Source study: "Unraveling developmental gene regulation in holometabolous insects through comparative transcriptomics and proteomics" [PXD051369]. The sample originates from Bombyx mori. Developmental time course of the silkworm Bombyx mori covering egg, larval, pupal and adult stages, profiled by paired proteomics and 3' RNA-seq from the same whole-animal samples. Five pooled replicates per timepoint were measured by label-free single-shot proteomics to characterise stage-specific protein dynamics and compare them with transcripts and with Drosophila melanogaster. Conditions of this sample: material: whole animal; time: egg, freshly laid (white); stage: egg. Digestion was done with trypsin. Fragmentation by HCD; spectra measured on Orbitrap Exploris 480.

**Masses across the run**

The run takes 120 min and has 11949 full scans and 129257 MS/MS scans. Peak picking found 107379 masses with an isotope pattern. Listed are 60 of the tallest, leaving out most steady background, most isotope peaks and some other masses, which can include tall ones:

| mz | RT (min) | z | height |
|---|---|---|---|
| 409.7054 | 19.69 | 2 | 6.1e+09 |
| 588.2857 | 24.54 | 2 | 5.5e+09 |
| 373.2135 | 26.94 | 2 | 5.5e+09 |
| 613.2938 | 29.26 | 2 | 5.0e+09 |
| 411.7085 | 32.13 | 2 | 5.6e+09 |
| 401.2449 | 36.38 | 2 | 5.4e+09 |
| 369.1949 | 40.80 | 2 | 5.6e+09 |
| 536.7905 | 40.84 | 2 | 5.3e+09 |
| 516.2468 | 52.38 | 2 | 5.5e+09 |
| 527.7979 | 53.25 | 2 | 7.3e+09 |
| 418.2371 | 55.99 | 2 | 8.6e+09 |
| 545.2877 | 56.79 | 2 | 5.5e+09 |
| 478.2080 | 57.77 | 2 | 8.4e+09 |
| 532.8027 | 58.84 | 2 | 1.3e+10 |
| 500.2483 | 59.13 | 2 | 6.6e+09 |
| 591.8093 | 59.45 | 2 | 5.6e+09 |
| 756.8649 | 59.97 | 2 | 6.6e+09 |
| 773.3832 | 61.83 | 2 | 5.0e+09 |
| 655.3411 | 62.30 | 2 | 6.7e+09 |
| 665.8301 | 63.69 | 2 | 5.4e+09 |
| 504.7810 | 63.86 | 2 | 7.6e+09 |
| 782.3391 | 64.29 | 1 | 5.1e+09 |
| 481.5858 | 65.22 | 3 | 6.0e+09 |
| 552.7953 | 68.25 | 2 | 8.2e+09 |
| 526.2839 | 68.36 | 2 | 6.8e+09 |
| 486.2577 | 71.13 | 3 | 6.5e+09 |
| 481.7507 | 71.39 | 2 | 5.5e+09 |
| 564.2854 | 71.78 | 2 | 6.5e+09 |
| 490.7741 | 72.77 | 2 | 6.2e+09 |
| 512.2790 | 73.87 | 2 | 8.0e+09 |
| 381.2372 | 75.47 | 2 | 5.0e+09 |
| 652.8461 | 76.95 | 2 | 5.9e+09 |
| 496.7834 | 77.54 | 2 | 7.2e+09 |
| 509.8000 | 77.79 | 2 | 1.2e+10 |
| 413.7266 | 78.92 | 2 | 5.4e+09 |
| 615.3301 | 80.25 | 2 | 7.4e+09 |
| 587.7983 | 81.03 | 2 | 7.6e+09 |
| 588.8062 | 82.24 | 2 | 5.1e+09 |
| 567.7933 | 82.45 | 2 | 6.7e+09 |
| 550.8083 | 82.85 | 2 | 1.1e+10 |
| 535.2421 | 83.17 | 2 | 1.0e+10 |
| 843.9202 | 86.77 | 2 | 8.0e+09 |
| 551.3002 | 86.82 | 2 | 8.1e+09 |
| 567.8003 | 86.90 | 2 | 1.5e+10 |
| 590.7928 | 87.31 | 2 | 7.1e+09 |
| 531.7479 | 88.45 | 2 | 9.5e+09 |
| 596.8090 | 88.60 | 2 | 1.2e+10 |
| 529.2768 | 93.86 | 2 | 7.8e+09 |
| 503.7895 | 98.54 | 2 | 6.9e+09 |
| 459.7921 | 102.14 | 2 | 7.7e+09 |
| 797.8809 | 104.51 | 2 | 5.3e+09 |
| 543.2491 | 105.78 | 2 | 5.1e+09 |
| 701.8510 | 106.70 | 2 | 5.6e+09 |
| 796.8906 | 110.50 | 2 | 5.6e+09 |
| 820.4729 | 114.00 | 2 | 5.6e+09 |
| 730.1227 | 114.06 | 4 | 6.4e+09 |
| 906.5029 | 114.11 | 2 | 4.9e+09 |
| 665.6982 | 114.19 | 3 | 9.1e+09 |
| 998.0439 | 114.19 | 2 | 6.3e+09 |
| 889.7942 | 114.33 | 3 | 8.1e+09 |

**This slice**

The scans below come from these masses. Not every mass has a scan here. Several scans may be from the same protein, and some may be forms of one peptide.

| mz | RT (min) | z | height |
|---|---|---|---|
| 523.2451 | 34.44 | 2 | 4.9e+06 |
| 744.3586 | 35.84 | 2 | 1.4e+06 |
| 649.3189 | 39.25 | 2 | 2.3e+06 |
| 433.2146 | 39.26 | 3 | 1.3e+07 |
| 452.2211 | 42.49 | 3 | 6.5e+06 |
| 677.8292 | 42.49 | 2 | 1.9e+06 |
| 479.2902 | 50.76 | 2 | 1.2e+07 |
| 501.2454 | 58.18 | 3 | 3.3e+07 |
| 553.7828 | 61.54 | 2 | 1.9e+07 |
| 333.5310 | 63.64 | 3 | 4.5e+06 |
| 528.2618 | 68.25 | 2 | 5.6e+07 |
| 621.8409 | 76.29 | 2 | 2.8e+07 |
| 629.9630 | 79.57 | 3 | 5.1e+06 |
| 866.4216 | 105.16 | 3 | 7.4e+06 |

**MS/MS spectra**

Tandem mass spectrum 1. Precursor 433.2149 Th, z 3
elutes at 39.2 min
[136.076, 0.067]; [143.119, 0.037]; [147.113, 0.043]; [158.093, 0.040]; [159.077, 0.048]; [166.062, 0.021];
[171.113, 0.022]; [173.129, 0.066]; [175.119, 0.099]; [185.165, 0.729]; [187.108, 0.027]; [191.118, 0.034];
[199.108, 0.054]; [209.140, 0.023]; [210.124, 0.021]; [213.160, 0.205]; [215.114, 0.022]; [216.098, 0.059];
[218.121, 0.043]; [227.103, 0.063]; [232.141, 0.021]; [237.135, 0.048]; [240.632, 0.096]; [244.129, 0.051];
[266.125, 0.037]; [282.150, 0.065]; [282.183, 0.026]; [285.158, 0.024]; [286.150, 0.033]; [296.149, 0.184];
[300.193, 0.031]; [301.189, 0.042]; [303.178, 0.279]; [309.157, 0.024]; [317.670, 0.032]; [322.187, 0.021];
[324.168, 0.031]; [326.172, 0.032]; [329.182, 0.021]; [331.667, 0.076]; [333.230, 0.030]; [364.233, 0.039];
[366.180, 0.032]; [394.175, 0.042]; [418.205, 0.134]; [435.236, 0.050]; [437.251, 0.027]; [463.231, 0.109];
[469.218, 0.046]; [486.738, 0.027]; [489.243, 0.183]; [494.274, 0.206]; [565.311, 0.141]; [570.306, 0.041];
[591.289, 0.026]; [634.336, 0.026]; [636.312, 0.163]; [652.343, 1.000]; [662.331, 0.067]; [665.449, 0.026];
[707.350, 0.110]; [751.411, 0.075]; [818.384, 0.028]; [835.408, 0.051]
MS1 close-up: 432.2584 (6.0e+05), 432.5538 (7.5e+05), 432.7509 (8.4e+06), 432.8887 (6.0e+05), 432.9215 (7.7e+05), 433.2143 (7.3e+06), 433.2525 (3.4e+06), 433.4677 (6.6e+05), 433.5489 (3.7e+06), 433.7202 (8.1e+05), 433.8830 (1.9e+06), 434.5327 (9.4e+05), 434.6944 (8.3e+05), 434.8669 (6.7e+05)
Peptide candidates:
1. PEVHQAFADAGR [0.99]
Interpreted peaks:
158.093 y_1-NH3
175.119 y_1
199.108 a_2
215.114 y_2-NH3
227.103 b_2
232.141 y_2
286.150 y_3-NH3
296.149 b_5^2
303.178 y_3
326.172 b_3
331.667 b_6^2
366.180 internal EVH
418.205 y_4
435.236 a_4
463.231 b_4
486.738 y_9^2
489.243 y_5
591.289 b_5
634.336 a_6
636.312 y_6
662.331 b_6
707.350 y_7
818.384 y_8-NH3
835.408 y_8

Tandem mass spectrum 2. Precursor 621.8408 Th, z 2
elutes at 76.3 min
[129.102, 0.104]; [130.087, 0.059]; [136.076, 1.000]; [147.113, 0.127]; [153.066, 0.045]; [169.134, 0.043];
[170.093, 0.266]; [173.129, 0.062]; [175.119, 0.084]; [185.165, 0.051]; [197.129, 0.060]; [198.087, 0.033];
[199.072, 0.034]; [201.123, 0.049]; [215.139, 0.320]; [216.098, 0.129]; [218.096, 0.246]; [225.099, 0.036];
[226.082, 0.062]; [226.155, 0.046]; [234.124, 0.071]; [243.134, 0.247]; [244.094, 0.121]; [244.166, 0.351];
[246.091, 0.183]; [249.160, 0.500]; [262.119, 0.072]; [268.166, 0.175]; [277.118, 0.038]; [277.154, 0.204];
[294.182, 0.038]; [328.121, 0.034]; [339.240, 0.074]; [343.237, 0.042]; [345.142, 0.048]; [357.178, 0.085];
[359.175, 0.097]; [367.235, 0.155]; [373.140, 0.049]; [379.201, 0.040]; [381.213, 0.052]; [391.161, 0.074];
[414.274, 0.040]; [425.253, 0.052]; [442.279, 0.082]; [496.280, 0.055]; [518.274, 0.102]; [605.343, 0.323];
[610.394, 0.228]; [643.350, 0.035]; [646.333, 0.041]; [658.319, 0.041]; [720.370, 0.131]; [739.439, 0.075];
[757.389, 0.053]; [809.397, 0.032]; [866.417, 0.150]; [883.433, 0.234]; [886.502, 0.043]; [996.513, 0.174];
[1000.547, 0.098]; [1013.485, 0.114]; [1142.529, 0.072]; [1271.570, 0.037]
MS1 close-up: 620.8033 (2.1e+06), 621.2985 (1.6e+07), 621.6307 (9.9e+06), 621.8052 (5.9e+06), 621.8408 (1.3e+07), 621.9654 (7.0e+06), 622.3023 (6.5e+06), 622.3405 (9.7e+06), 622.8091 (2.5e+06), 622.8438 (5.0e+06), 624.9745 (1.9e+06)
Peptide candidates:
1. IENFEPVAVPK [0.99]
Interpreted peaks:
129.102 y_1-H2O
130.087 y_1-NH3
147.113 y_1
215.139 a_2
226.155 y_2-H2O
243.134 b_2
244.166 y_2
268.166 internal PVA
343.237 y_3
357.178 b_3
367.235 internal PVAV
391.161 internal ENF
414.274 y_4
610.394 y_6
739.439 y_7
886.502 y_8
1000.547 y_9
Looks chimeric with: YLVTNEEFGYQHSFK [z=3] - b_2 277.154, y_2 294.182, y_3 381.213, y_4 518.274, y_5 646.333, y_6 809.397, y_7 866.417, y_8 1013.485, y_9 1142.529, y_10 1271.570

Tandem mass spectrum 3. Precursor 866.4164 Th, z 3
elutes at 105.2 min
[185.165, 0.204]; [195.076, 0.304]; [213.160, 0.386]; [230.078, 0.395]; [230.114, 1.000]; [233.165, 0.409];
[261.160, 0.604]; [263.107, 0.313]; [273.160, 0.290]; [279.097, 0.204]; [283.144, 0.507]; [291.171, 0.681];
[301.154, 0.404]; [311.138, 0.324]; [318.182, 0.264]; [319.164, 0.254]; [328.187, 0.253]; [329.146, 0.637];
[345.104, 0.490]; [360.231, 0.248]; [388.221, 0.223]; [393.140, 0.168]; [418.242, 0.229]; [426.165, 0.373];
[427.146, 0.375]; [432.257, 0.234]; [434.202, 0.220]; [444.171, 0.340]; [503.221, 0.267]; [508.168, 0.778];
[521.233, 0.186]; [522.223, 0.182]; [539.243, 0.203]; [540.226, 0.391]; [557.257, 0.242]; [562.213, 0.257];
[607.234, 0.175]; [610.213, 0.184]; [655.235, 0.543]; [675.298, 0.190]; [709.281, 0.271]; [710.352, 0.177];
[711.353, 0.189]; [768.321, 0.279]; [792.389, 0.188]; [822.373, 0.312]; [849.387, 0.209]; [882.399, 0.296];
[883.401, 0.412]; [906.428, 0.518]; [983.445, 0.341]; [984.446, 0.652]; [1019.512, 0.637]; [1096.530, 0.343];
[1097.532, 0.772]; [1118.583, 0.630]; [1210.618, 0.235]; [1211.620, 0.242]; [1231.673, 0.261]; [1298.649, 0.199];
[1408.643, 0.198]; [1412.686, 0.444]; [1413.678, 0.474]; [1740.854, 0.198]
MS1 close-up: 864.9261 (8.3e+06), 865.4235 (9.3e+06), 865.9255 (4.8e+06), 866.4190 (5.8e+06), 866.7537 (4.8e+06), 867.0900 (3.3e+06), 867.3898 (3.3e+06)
Peptide candidates:
1. TQFGLFYSGDSYIVLNTTGDKDR [0.90]
Interpreted peaks:
230.114 b_2
301.154 internal GDK
318.182 internal FGL
418.242 y_3
434.202 b_4
792.389 y_7
906.428 y_8
984.446 b_9-NH3
1019.512 y_9
1118.583 y_10
1231.673 y_11
1740.854 y_16

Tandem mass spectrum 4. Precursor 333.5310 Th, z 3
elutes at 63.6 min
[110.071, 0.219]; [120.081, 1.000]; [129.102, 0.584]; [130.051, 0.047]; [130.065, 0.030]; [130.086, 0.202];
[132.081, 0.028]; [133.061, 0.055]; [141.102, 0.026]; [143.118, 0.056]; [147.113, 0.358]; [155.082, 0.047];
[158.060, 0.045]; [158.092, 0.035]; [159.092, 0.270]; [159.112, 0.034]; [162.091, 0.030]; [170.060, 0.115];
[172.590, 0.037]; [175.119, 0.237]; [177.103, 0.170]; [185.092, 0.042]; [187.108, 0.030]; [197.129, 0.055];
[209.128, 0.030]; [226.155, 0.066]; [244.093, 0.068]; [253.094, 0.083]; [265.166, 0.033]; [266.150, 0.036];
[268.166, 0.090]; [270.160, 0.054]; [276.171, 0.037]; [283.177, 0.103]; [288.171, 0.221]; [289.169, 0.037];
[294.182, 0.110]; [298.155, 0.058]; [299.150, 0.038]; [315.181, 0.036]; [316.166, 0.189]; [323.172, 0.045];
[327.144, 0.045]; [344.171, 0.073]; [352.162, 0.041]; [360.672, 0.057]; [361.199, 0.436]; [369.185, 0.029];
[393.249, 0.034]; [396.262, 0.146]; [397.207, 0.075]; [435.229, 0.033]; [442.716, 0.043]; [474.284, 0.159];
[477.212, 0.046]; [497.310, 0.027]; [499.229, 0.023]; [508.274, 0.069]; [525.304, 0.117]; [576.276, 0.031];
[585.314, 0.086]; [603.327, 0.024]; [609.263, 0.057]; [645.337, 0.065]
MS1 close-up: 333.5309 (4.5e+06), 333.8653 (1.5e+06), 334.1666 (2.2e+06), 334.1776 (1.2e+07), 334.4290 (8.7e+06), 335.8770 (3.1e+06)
Peptide candidates:
1. KPGLEIWR [0.99]
Interpreted peaks:
158.092 y_1-NH3
159.092 immonium W
172.590 y_2-NH3^2
175.119 y_1
209.128 b_2-NH3
226.155 b_2
265.166 b_3-H2O
266.150 b_3-NH3
268.166 internal PGL
283.177 b_3
344.171 y_2-NH3
361.199 y_2
396.262 b_4
397.207 internal PGLE
474.284 y_3
497.310 a_5
508.274 b_5-NH3
525.304 b_5
585.314 y_4-H2O
603.327 y_4

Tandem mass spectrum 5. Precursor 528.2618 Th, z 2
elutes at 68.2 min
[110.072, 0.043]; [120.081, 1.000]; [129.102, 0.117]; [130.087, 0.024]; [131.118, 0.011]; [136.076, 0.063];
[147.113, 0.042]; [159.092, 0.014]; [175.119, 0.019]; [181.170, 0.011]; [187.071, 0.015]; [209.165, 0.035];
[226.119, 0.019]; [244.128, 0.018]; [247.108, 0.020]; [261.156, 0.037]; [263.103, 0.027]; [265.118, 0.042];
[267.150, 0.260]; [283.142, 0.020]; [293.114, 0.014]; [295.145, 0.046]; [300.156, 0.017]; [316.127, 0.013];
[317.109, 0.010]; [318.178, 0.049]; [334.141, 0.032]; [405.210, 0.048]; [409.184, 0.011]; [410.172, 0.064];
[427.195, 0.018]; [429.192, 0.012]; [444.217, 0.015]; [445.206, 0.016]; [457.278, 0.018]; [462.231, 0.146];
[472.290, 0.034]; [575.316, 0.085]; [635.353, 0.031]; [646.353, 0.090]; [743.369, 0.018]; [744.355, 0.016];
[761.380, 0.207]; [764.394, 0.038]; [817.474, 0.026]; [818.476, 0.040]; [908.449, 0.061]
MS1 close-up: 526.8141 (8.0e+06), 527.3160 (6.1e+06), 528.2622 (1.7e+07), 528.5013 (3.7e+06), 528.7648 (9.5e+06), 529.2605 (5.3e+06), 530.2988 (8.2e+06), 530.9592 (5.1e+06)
Peptide candidates:
1. FFDALGSGNK [0.99]
Interpreted peaks:
120.081 immonium F
129.102 y_1-H2O
130.087 y_1-NH3
147.113 y_1
187.071 internal DA
244.128 y_2-NH3
261.156 y_2
263.103 internal FD
267.150 a_2
295.145 b_2
300.156 internal DAL
316.127 internal GSGN
318.178 y_3
334.141 internal FDA
405.210 y_4
410.172 b_3
444.217 y_5-H2O
445.206 y_5-NH3
462.231 y_5
575.316 y_6
646.353 y_7
743.369 y_8-H2O
744.355 y_8-NH3
761.380 y_8
908.449 y_9

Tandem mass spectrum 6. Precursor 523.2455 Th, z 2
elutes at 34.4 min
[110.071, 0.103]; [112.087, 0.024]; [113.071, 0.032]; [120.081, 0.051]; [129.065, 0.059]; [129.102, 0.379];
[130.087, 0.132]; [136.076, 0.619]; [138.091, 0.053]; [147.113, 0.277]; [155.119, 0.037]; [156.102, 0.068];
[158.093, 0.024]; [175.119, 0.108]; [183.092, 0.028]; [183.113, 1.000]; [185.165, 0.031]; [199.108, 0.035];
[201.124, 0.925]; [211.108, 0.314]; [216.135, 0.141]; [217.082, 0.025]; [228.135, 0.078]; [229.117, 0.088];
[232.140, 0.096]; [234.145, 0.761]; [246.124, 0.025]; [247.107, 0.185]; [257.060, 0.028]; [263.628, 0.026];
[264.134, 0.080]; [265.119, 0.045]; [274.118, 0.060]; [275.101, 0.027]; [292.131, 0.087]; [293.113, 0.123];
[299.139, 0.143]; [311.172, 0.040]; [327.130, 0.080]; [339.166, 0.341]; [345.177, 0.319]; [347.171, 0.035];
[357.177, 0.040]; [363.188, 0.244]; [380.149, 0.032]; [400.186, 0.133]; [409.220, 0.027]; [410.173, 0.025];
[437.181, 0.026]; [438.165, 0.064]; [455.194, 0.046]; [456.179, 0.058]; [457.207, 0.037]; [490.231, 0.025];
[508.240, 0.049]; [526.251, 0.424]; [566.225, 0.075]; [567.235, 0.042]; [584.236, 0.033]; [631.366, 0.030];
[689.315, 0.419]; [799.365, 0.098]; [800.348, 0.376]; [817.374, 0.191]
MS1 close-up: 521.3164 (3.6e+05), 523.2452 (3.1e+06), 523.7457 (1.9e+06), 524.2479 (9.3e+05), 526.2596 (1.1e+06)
Peptide candidates:
1. EVQYYESK [0.99]
Interpreted peaks:
129.102 y_1-H2O
130.087 y_1-NH3
136.076 immonium Y
147.113 y_1
201.124 a_2
211.108 b_2-H2O
216.135 y_2-H2O
217.082 internal ES
228.135 internal VQ
229.117 b_2
234.145 y_2
263.628 y_4^2
264.134 internal QY-CO
265.119 internal YE-CO
275.101 internal YE-H2O
292.131 internal QY
293.113 internal YE
339.166 b_3-H2O
345.177 y_3-H2O
357.177 b_3
363.188 y_3
380.149 internal YES
400.186 y_6-H2O^2
438.165 internal YYE-H2O
455.194 internal QYY
456.179 internal YYE
508.240 y_4-H2O
526.251 y_4
584.236 internal QYYE
689.315 y_5
799.365 y_6-H2O
800.348 y_6-NH3
817.374 y_6

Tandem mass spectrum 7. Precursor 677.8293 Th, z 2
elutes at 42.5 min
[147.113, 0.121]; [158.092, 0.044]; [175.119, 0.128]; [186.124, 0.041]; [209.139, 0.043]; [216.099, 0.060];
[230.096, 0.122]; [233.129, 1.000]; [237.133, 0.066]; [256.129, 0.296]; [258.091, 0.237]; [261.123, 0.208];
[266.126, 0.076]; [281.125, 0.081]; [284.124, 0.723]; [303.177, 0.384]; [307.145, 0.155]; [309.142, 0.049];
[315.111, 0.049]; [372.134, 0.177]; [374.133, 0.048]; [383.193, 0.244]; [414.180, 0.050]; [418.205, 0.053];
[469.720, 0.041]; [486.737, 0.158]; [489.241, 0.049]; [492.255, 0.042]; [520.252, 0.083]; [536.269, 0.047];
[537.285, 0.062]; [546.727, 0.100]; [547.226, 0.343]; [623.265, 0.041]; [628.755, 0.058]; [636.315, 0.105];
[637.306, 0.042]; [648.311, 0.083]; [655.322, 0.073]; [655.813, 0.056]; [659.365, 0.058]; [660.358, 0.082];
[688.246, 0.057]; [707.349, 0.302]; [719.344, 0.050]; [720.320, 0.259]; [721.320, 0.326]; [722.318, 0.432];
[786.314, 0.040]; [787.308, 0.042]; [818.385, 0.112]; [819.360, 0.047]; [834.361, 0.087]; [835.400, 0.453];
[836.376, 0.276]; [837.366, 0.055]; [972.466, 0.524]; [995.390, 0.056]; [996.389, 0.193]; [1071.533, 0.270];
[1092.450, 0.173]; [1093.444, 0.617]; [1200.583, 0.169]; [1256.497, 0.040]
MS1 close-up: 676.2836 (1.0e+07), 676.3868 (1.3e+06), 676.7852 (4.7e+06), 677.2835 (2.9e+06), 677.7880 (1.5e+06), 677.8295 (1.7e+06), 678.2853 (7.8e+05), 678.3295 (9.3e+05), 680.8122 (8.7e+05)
Relative to scan 1, the neutral mass is about 57.02 Da heavier. Recurring here: that scan's y_1, y_3, y_4, y_5, y_6, y_7, y_8 and y_9^2. Shifted by that mass: scan 1's b_2 to 284.124, b_3 to 383.193, b_4 to 520.252, b_5 to 648.311, b_6 to 719.344.
Peptide candidates:
1. (+57.02)-PEVHQAFADAGR [0.85]
2. something unlisted [0.15]
Interpreted peaks:
158.092 y_1-NH3
175.119 y_1
209.139 internal VH-CO
237.133 internal VH
256.129 a_2
266.126 internal HQ
284.124 b_2
303.177 y_3
383.193 b_3
418.205 y_4
486.737 y_9^2
489.241 y_5
492.255 a_4
520.252 b_4
536.269 y_10^2
636.315 y_6
648.311 b_5
707.349 y_7
719.344 b_6
818.385 y_8-NH3
835.400 y_8
972.466 y_9
1071.533 y_10
1200.583 y_11

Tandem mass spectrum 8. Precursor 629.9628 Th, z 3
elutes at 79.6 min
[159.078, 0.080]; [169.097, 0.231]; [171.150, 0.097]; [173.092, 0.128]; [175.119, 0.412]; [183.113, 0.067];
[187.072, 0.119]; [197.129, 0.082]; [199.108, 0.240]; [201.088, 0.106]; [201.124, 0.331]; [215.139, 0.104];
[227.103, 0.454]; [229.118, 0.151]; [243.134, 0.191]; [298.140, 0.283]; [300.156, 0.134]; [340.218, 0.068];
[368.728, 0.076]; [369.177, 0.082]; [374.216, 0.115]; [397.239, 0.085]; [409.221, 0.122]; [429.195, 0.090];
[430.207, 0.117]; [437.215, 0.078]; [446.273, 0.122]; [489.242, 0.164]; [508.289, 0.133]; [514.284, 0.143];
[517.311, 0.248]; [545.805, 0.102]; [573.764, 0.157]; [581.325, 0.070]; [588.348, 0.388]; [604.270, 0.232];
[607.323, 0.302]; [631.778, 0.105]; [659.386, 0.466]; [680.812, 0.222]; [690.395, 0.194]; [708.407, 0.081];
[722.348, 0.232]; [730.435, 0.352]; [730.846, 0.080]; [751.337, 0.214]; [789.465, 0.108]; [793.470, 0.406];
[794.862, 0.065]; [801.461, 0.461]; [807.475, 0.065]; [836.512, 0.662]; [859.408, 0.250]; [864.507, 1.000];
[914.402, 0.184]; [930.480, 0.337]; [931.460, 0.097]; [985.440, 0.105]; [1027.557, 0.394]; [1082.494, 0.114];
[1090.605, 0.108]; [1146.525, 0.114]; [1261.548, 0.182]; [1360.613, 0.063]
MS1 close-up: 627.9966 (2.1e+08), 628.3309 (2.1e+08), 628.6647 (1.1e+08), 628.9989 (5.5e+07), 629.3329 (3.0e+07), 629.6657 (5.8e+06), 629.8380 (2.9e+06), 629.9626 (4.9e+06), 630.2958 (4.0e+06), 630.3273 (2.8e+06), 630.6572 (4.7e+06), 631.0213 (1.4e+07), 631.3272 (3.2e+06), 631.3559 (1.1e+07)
Peptide candidates:
1. ADIEVVDSEAHDGIFDR [0.99]
Interpreted peaks:
159.078 a_2
175.119 y_1
187.072 b_2
300.156 b_3
429.195 b_4
430.207 y_7^2
437.215 y_3
573.764 y_10^2
607.323 y_5
680.812 y_12^2
722.348 y_6
794.862 y_14^2
859.408 y_7
1146.525 y_10
1261.548 y_11
1360.613 y_12

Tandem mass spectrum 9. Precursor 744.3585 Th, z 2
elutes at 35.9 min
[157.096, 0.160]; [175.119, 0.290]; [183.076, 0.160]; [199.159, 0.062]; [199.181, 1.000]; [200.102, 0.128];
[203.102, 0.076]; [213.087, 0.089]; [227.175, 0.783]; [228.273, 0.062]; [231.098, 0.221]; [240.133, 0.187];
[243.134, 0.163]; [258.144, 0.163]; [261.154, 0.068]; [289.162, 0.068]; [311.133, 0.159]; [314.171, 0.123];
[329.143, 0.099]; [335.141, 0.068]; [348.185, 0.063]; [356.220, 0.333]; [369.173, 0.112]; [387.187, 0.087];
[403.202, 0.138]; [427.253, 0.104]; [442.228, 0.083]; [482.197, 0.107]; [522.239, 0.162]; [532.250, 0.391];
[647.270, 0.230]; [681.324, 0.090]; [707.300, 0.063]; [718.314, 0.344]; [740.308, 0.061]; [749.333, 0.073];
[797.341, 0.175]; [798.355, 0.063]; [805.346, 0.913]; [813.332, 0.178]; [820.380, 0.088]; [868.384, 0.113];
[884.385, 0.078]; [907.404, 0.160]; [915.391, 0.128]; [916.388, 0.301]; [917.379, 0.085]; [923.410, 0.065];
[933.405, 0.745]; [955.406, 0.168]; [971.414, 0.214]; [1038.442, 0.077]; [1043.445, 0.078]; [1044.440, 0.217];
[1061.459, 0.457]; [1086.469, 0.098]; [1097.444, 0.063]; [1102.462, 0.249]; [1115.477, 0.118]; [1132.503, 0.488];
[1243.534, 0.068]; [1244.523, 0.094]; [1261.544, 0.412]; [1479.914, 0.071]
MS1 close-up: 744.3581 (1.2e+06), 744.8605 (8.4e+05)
Peptide candidates:
1. LLEAQQSADENNR [0.99]
Interpreted peaks:
175.119 y_1
199.181 a_2
200.102 internal AQ
227.175 b_2
243.134 internal LE
289.162 y_2
314.171 internal LEA
356.220 b_3
403.202 y_3
427.253 b_4
442.228 internal LEAQ
532.250 y_4
647.270 y_5
718.314 y_6
805.346 y_7
915.391 y_8-H2O
916.388 y_8-NH3
933.405 y_8
1043.445 y_9-H2O
1044.440 y_9-NH3
1061.459 y_9
1115.477 y_10-NH3
1132.503 y_10
1243.534 y_11-H2O
1244.523 y_11-NH3
1261.544 y_11

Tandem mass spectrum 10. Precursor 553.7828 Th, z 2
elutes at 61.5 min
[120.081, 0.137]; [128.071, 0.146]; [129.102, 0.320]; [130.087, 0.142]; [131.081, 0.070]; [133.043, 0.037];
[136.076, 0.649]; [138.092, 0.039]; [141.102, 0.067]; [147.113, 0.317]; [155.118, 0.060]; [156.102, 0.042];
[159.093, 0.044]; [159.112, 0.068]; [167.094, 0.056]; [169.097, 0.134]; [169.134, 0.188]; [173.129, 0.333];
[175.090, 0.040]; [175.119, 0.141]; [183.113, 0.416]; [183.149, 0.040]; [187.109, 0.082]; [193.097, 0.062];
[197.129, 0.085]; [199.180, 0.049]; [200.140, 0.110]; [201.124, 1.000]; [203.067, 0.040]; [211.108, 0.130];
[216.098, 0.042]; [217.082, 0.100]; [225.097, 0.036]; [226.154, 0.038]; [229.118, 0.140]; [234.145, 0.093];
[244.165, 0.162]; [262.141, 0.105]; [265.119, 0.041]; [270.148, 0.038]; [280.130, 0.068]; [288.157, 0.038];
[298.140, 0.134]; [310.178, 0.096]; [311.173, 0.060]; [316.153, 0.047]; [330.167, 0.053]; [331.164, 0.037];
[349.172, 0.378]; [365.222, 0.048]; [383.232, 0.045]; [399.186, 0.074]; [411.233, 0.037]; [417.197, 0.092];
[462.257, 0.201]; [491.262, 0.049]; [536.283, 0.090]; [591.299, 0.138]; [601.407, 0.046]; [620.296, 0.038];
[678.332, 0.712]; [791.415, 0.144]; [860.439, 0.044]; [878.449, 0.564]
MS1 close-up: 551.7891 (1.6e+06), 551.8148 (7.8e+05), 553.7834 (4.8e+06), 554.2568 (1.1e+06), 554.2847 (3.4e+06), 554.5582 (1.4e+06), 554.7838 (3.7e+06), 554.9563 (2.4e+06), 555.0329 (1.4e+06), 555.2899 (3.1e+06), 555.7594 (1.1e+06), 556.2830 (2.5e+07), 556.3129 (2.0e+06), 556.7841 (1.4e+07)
Peptide candidates:
1. EVSLSEISDK [0.99]
Interpreted peaks:
129.102 y_1-H2O
130.087 y_1-NH3
147.113 y_1
159.112 internal VS-CO
169.097 internal VS-H2O
187.109 internal VS
201.124 a_2
203.067 internal SD
211.108 b_2-H2O
217.082 internal SE
229.118 b_2
262.141 y_2
288.157 a_3
298.140 b_3-H2O
316.153 b_3
330.167 internal LSE
331.164 y_3-H2O
349.172 y_3
417.197 internal SLSE
462.257 y_4
591.299 y_5
678.332 y_6
791.415 y_7
860.439 y_8-H2O
878.449 y_8

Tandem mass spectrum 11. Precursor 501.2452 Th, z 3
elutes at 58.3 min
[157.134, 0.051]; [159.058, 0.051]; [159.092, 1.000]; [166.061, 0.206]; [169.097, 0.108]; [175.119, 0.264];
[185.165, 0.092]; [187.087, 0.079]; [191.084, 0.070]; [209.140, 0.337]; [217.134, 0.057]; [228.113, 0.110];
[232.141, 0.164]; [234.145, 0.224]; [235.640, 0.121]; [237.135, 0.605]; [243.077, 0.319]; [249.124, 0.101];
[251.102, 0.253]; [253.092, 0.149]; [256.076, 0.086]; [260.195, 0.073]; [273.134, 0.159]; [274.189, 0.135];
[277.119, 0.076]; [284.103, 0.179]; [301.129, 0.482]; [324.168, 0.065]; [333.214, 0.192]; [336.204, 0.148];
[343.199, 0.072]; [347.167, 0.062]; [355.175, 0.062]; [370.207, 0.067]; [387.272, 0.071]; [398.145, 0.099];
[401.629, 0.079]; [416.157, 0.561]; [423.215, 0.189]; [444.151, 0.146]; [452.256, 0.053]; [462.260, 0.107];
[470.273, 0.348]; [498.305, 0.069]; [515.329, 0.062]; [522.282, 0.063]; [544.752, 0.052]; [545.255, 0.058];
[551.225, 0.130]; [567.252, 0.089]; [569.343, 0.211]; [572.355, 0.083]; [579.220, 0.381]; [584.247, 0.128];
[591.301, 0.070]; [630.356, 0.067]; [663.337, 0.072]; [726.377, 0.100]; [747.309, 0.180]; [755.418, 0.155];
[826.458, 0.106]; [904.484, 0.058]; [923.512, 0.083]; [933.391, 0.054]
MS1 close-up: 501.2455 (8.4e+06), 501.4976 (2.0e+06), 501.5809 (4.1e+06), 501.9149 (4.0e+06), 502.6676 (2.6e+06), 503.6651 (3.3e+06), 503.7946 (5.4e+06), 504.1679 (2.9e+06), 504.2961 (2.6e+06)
Peptide candidates:
1. YHDYPAWVHVSK [0.99]
Interpreted peaks:
159.092 immonium W
169.097 internal PA
209.140 internal VH-CO
234.145 y_2
235.640 y_4^2
237.135 internal VH
253.092 internal HD
273.134 a_2
301.129 b_2
324.168 internal HVS
333.214 y_3
336.204 internal VHV
355.175 internal PAW
398.145 b_3-H2O
416.157 b_3
423.215 internal WVH
462.260 y_8^2
470.273 y_4
522.282 internal WVHV
551.225 a_4
569.343 y_5
579.220 b_4
591.301 internal PAWVH
747.309 b_6
755.418 y_6
826.458 y_7
923.512 y_8
933.391 b_7

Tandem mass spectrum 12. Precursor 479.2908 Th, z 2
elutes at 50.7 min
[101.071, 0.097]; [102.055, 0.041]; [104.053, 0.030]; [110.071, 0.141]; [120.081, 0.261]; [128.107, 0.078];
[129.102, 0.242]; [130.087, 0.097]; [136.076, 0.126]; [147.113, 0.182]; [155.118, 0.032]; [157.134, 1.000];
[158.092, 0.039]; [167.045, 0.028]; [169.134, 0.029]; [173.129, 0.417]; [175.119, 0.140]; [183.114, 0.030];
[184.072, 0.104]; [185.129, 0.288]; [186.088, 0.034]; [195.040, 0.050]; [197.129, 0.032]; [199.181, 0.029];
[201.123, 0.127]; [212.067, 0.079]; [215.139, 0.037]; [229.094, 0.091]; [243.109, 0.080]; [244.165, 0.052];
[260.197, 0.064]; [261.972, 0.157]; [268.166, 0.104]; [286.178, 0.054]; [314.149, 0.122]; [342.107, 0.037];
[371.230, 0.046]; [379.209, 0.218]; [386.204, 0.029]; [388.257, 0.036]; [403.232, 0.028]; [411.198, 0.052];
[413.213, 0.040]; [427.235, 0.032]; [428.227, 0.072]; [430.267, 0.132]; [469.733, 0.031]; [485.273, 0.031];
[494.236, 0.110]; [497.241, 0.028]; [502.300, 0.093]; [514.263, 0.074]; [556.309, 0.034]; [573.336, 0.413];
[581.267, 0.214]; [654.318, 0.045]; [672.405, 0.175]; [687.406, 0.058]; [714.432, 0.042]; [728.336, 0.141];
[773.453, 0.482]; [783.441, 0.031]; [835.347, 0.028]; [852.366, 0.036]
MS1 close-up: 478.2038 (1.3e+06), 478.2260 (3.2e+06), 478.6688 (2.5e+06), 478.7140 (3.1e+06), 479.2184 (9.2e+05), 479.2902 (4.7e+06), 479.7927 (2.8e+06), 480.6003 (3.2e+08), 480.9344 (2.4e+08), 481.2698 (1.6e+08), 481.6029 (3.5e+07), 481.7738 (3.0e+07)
Peptide candidates:
1. AITVANQIK [0.99]
Interpreted peaks:
101.071 immonium Q
129.102 y_1-H2O
130.087 y_1-NH3
147.113 y_1
157.134 a_2
158.092 internal AN-CO
173.129 internal TV-CO
183.114 internal TV-H2O
185.129 b_2
186.088 internal AN
197.129 internal IT-H2O
201.123 internal TV
215.139 internal IT
243.109 internal NQ
260.197 y_2
268.166 b_3-H2O
286.178 b_3
314.149 internal ANQ
371.230 y_3-NH3
386.204 internal TVAN
388.257 y_3
413.213 internal VANQ
485.273 y_4-NH3
502.300 y_4
556.309 y_5-NH3
573.336 y_5
672.405 y_6
773.453 y_7

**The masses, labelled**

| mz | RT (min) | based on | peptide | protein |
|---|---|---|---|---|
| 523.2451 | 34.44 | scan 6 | EVQYYESK | Gelsolin-like domain-containing protein (A0A8R1WEF7) |
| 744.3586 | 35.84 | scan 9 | LLEAQQSADENNR | Tropomyosin-1 (Q1HPU0) |
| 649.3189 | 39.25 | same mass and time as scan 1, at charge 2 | PEVHQAFADAGR | Gelsolin-like domain-containing protein (A0A8R1WEF7) |
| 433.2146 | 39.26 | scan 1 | PEVHQAFADAGR | Gelsolin-like domain-containing protein (A0A8R1WEF7) |
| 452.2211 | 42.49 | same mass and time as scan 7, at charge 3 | (+57.02)-PEVHQAFADAGR | Gelsolin-like domain-containing protein (A0A8R1WEF7) |
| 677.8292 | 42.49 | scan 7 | (+57.02)-PEVHQAFADAGR | Gelsolin-like domain-containing protein (A0A8R1WEF7) |
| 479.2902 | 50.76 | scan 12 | AITVANQIK | Gelsolin-like domain-containing protein (A0A8R1WEF7) |
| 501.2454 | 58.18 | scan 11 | YHDYPAWVHVSK | Gelsolin-like domain-containing protein (A0A8R1WEF7) |
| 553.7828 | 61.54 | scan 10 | EVSLSEISDK | Gelsolin-like domain-containing protein (A0A8R1WEF7) |
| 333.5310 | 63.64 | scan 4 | KPGLEIWR | Gelsolin-like domain-containing protein (A0A8R1WEF7) |
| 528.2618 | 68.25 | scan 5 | FFDALGSGNK | Gelsolin-like domain-containing protein (A0A8R1WEF7) |
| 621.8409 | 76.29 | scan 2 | IENFEPVAVPK | Gelsolin-like domain-containing protein (A0A8R1WEF7) |
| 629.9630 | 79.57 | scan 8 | ADIEVVDSEAHDGIFDR | Gelsolin-like domain-containing protein (A0A8R1WEF7) |
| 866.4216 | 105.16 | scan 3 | TQFGLFYSGDSYIVLNTTGDKDR | Gelsolin-like domain-containing protein (A0A8R1WEF7) |

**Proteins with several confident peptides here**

- Scans 1, 2, 3, 4, 5, 6, 7, 8, 10, 11 and 12: 10 peptides of Gelsolin-like domain-containing protein (A0A8R1WEF7). These scans cover residues 2-55, 97-104, 189-197, 205-231, 253-262 and 322-333 of its 351 residues.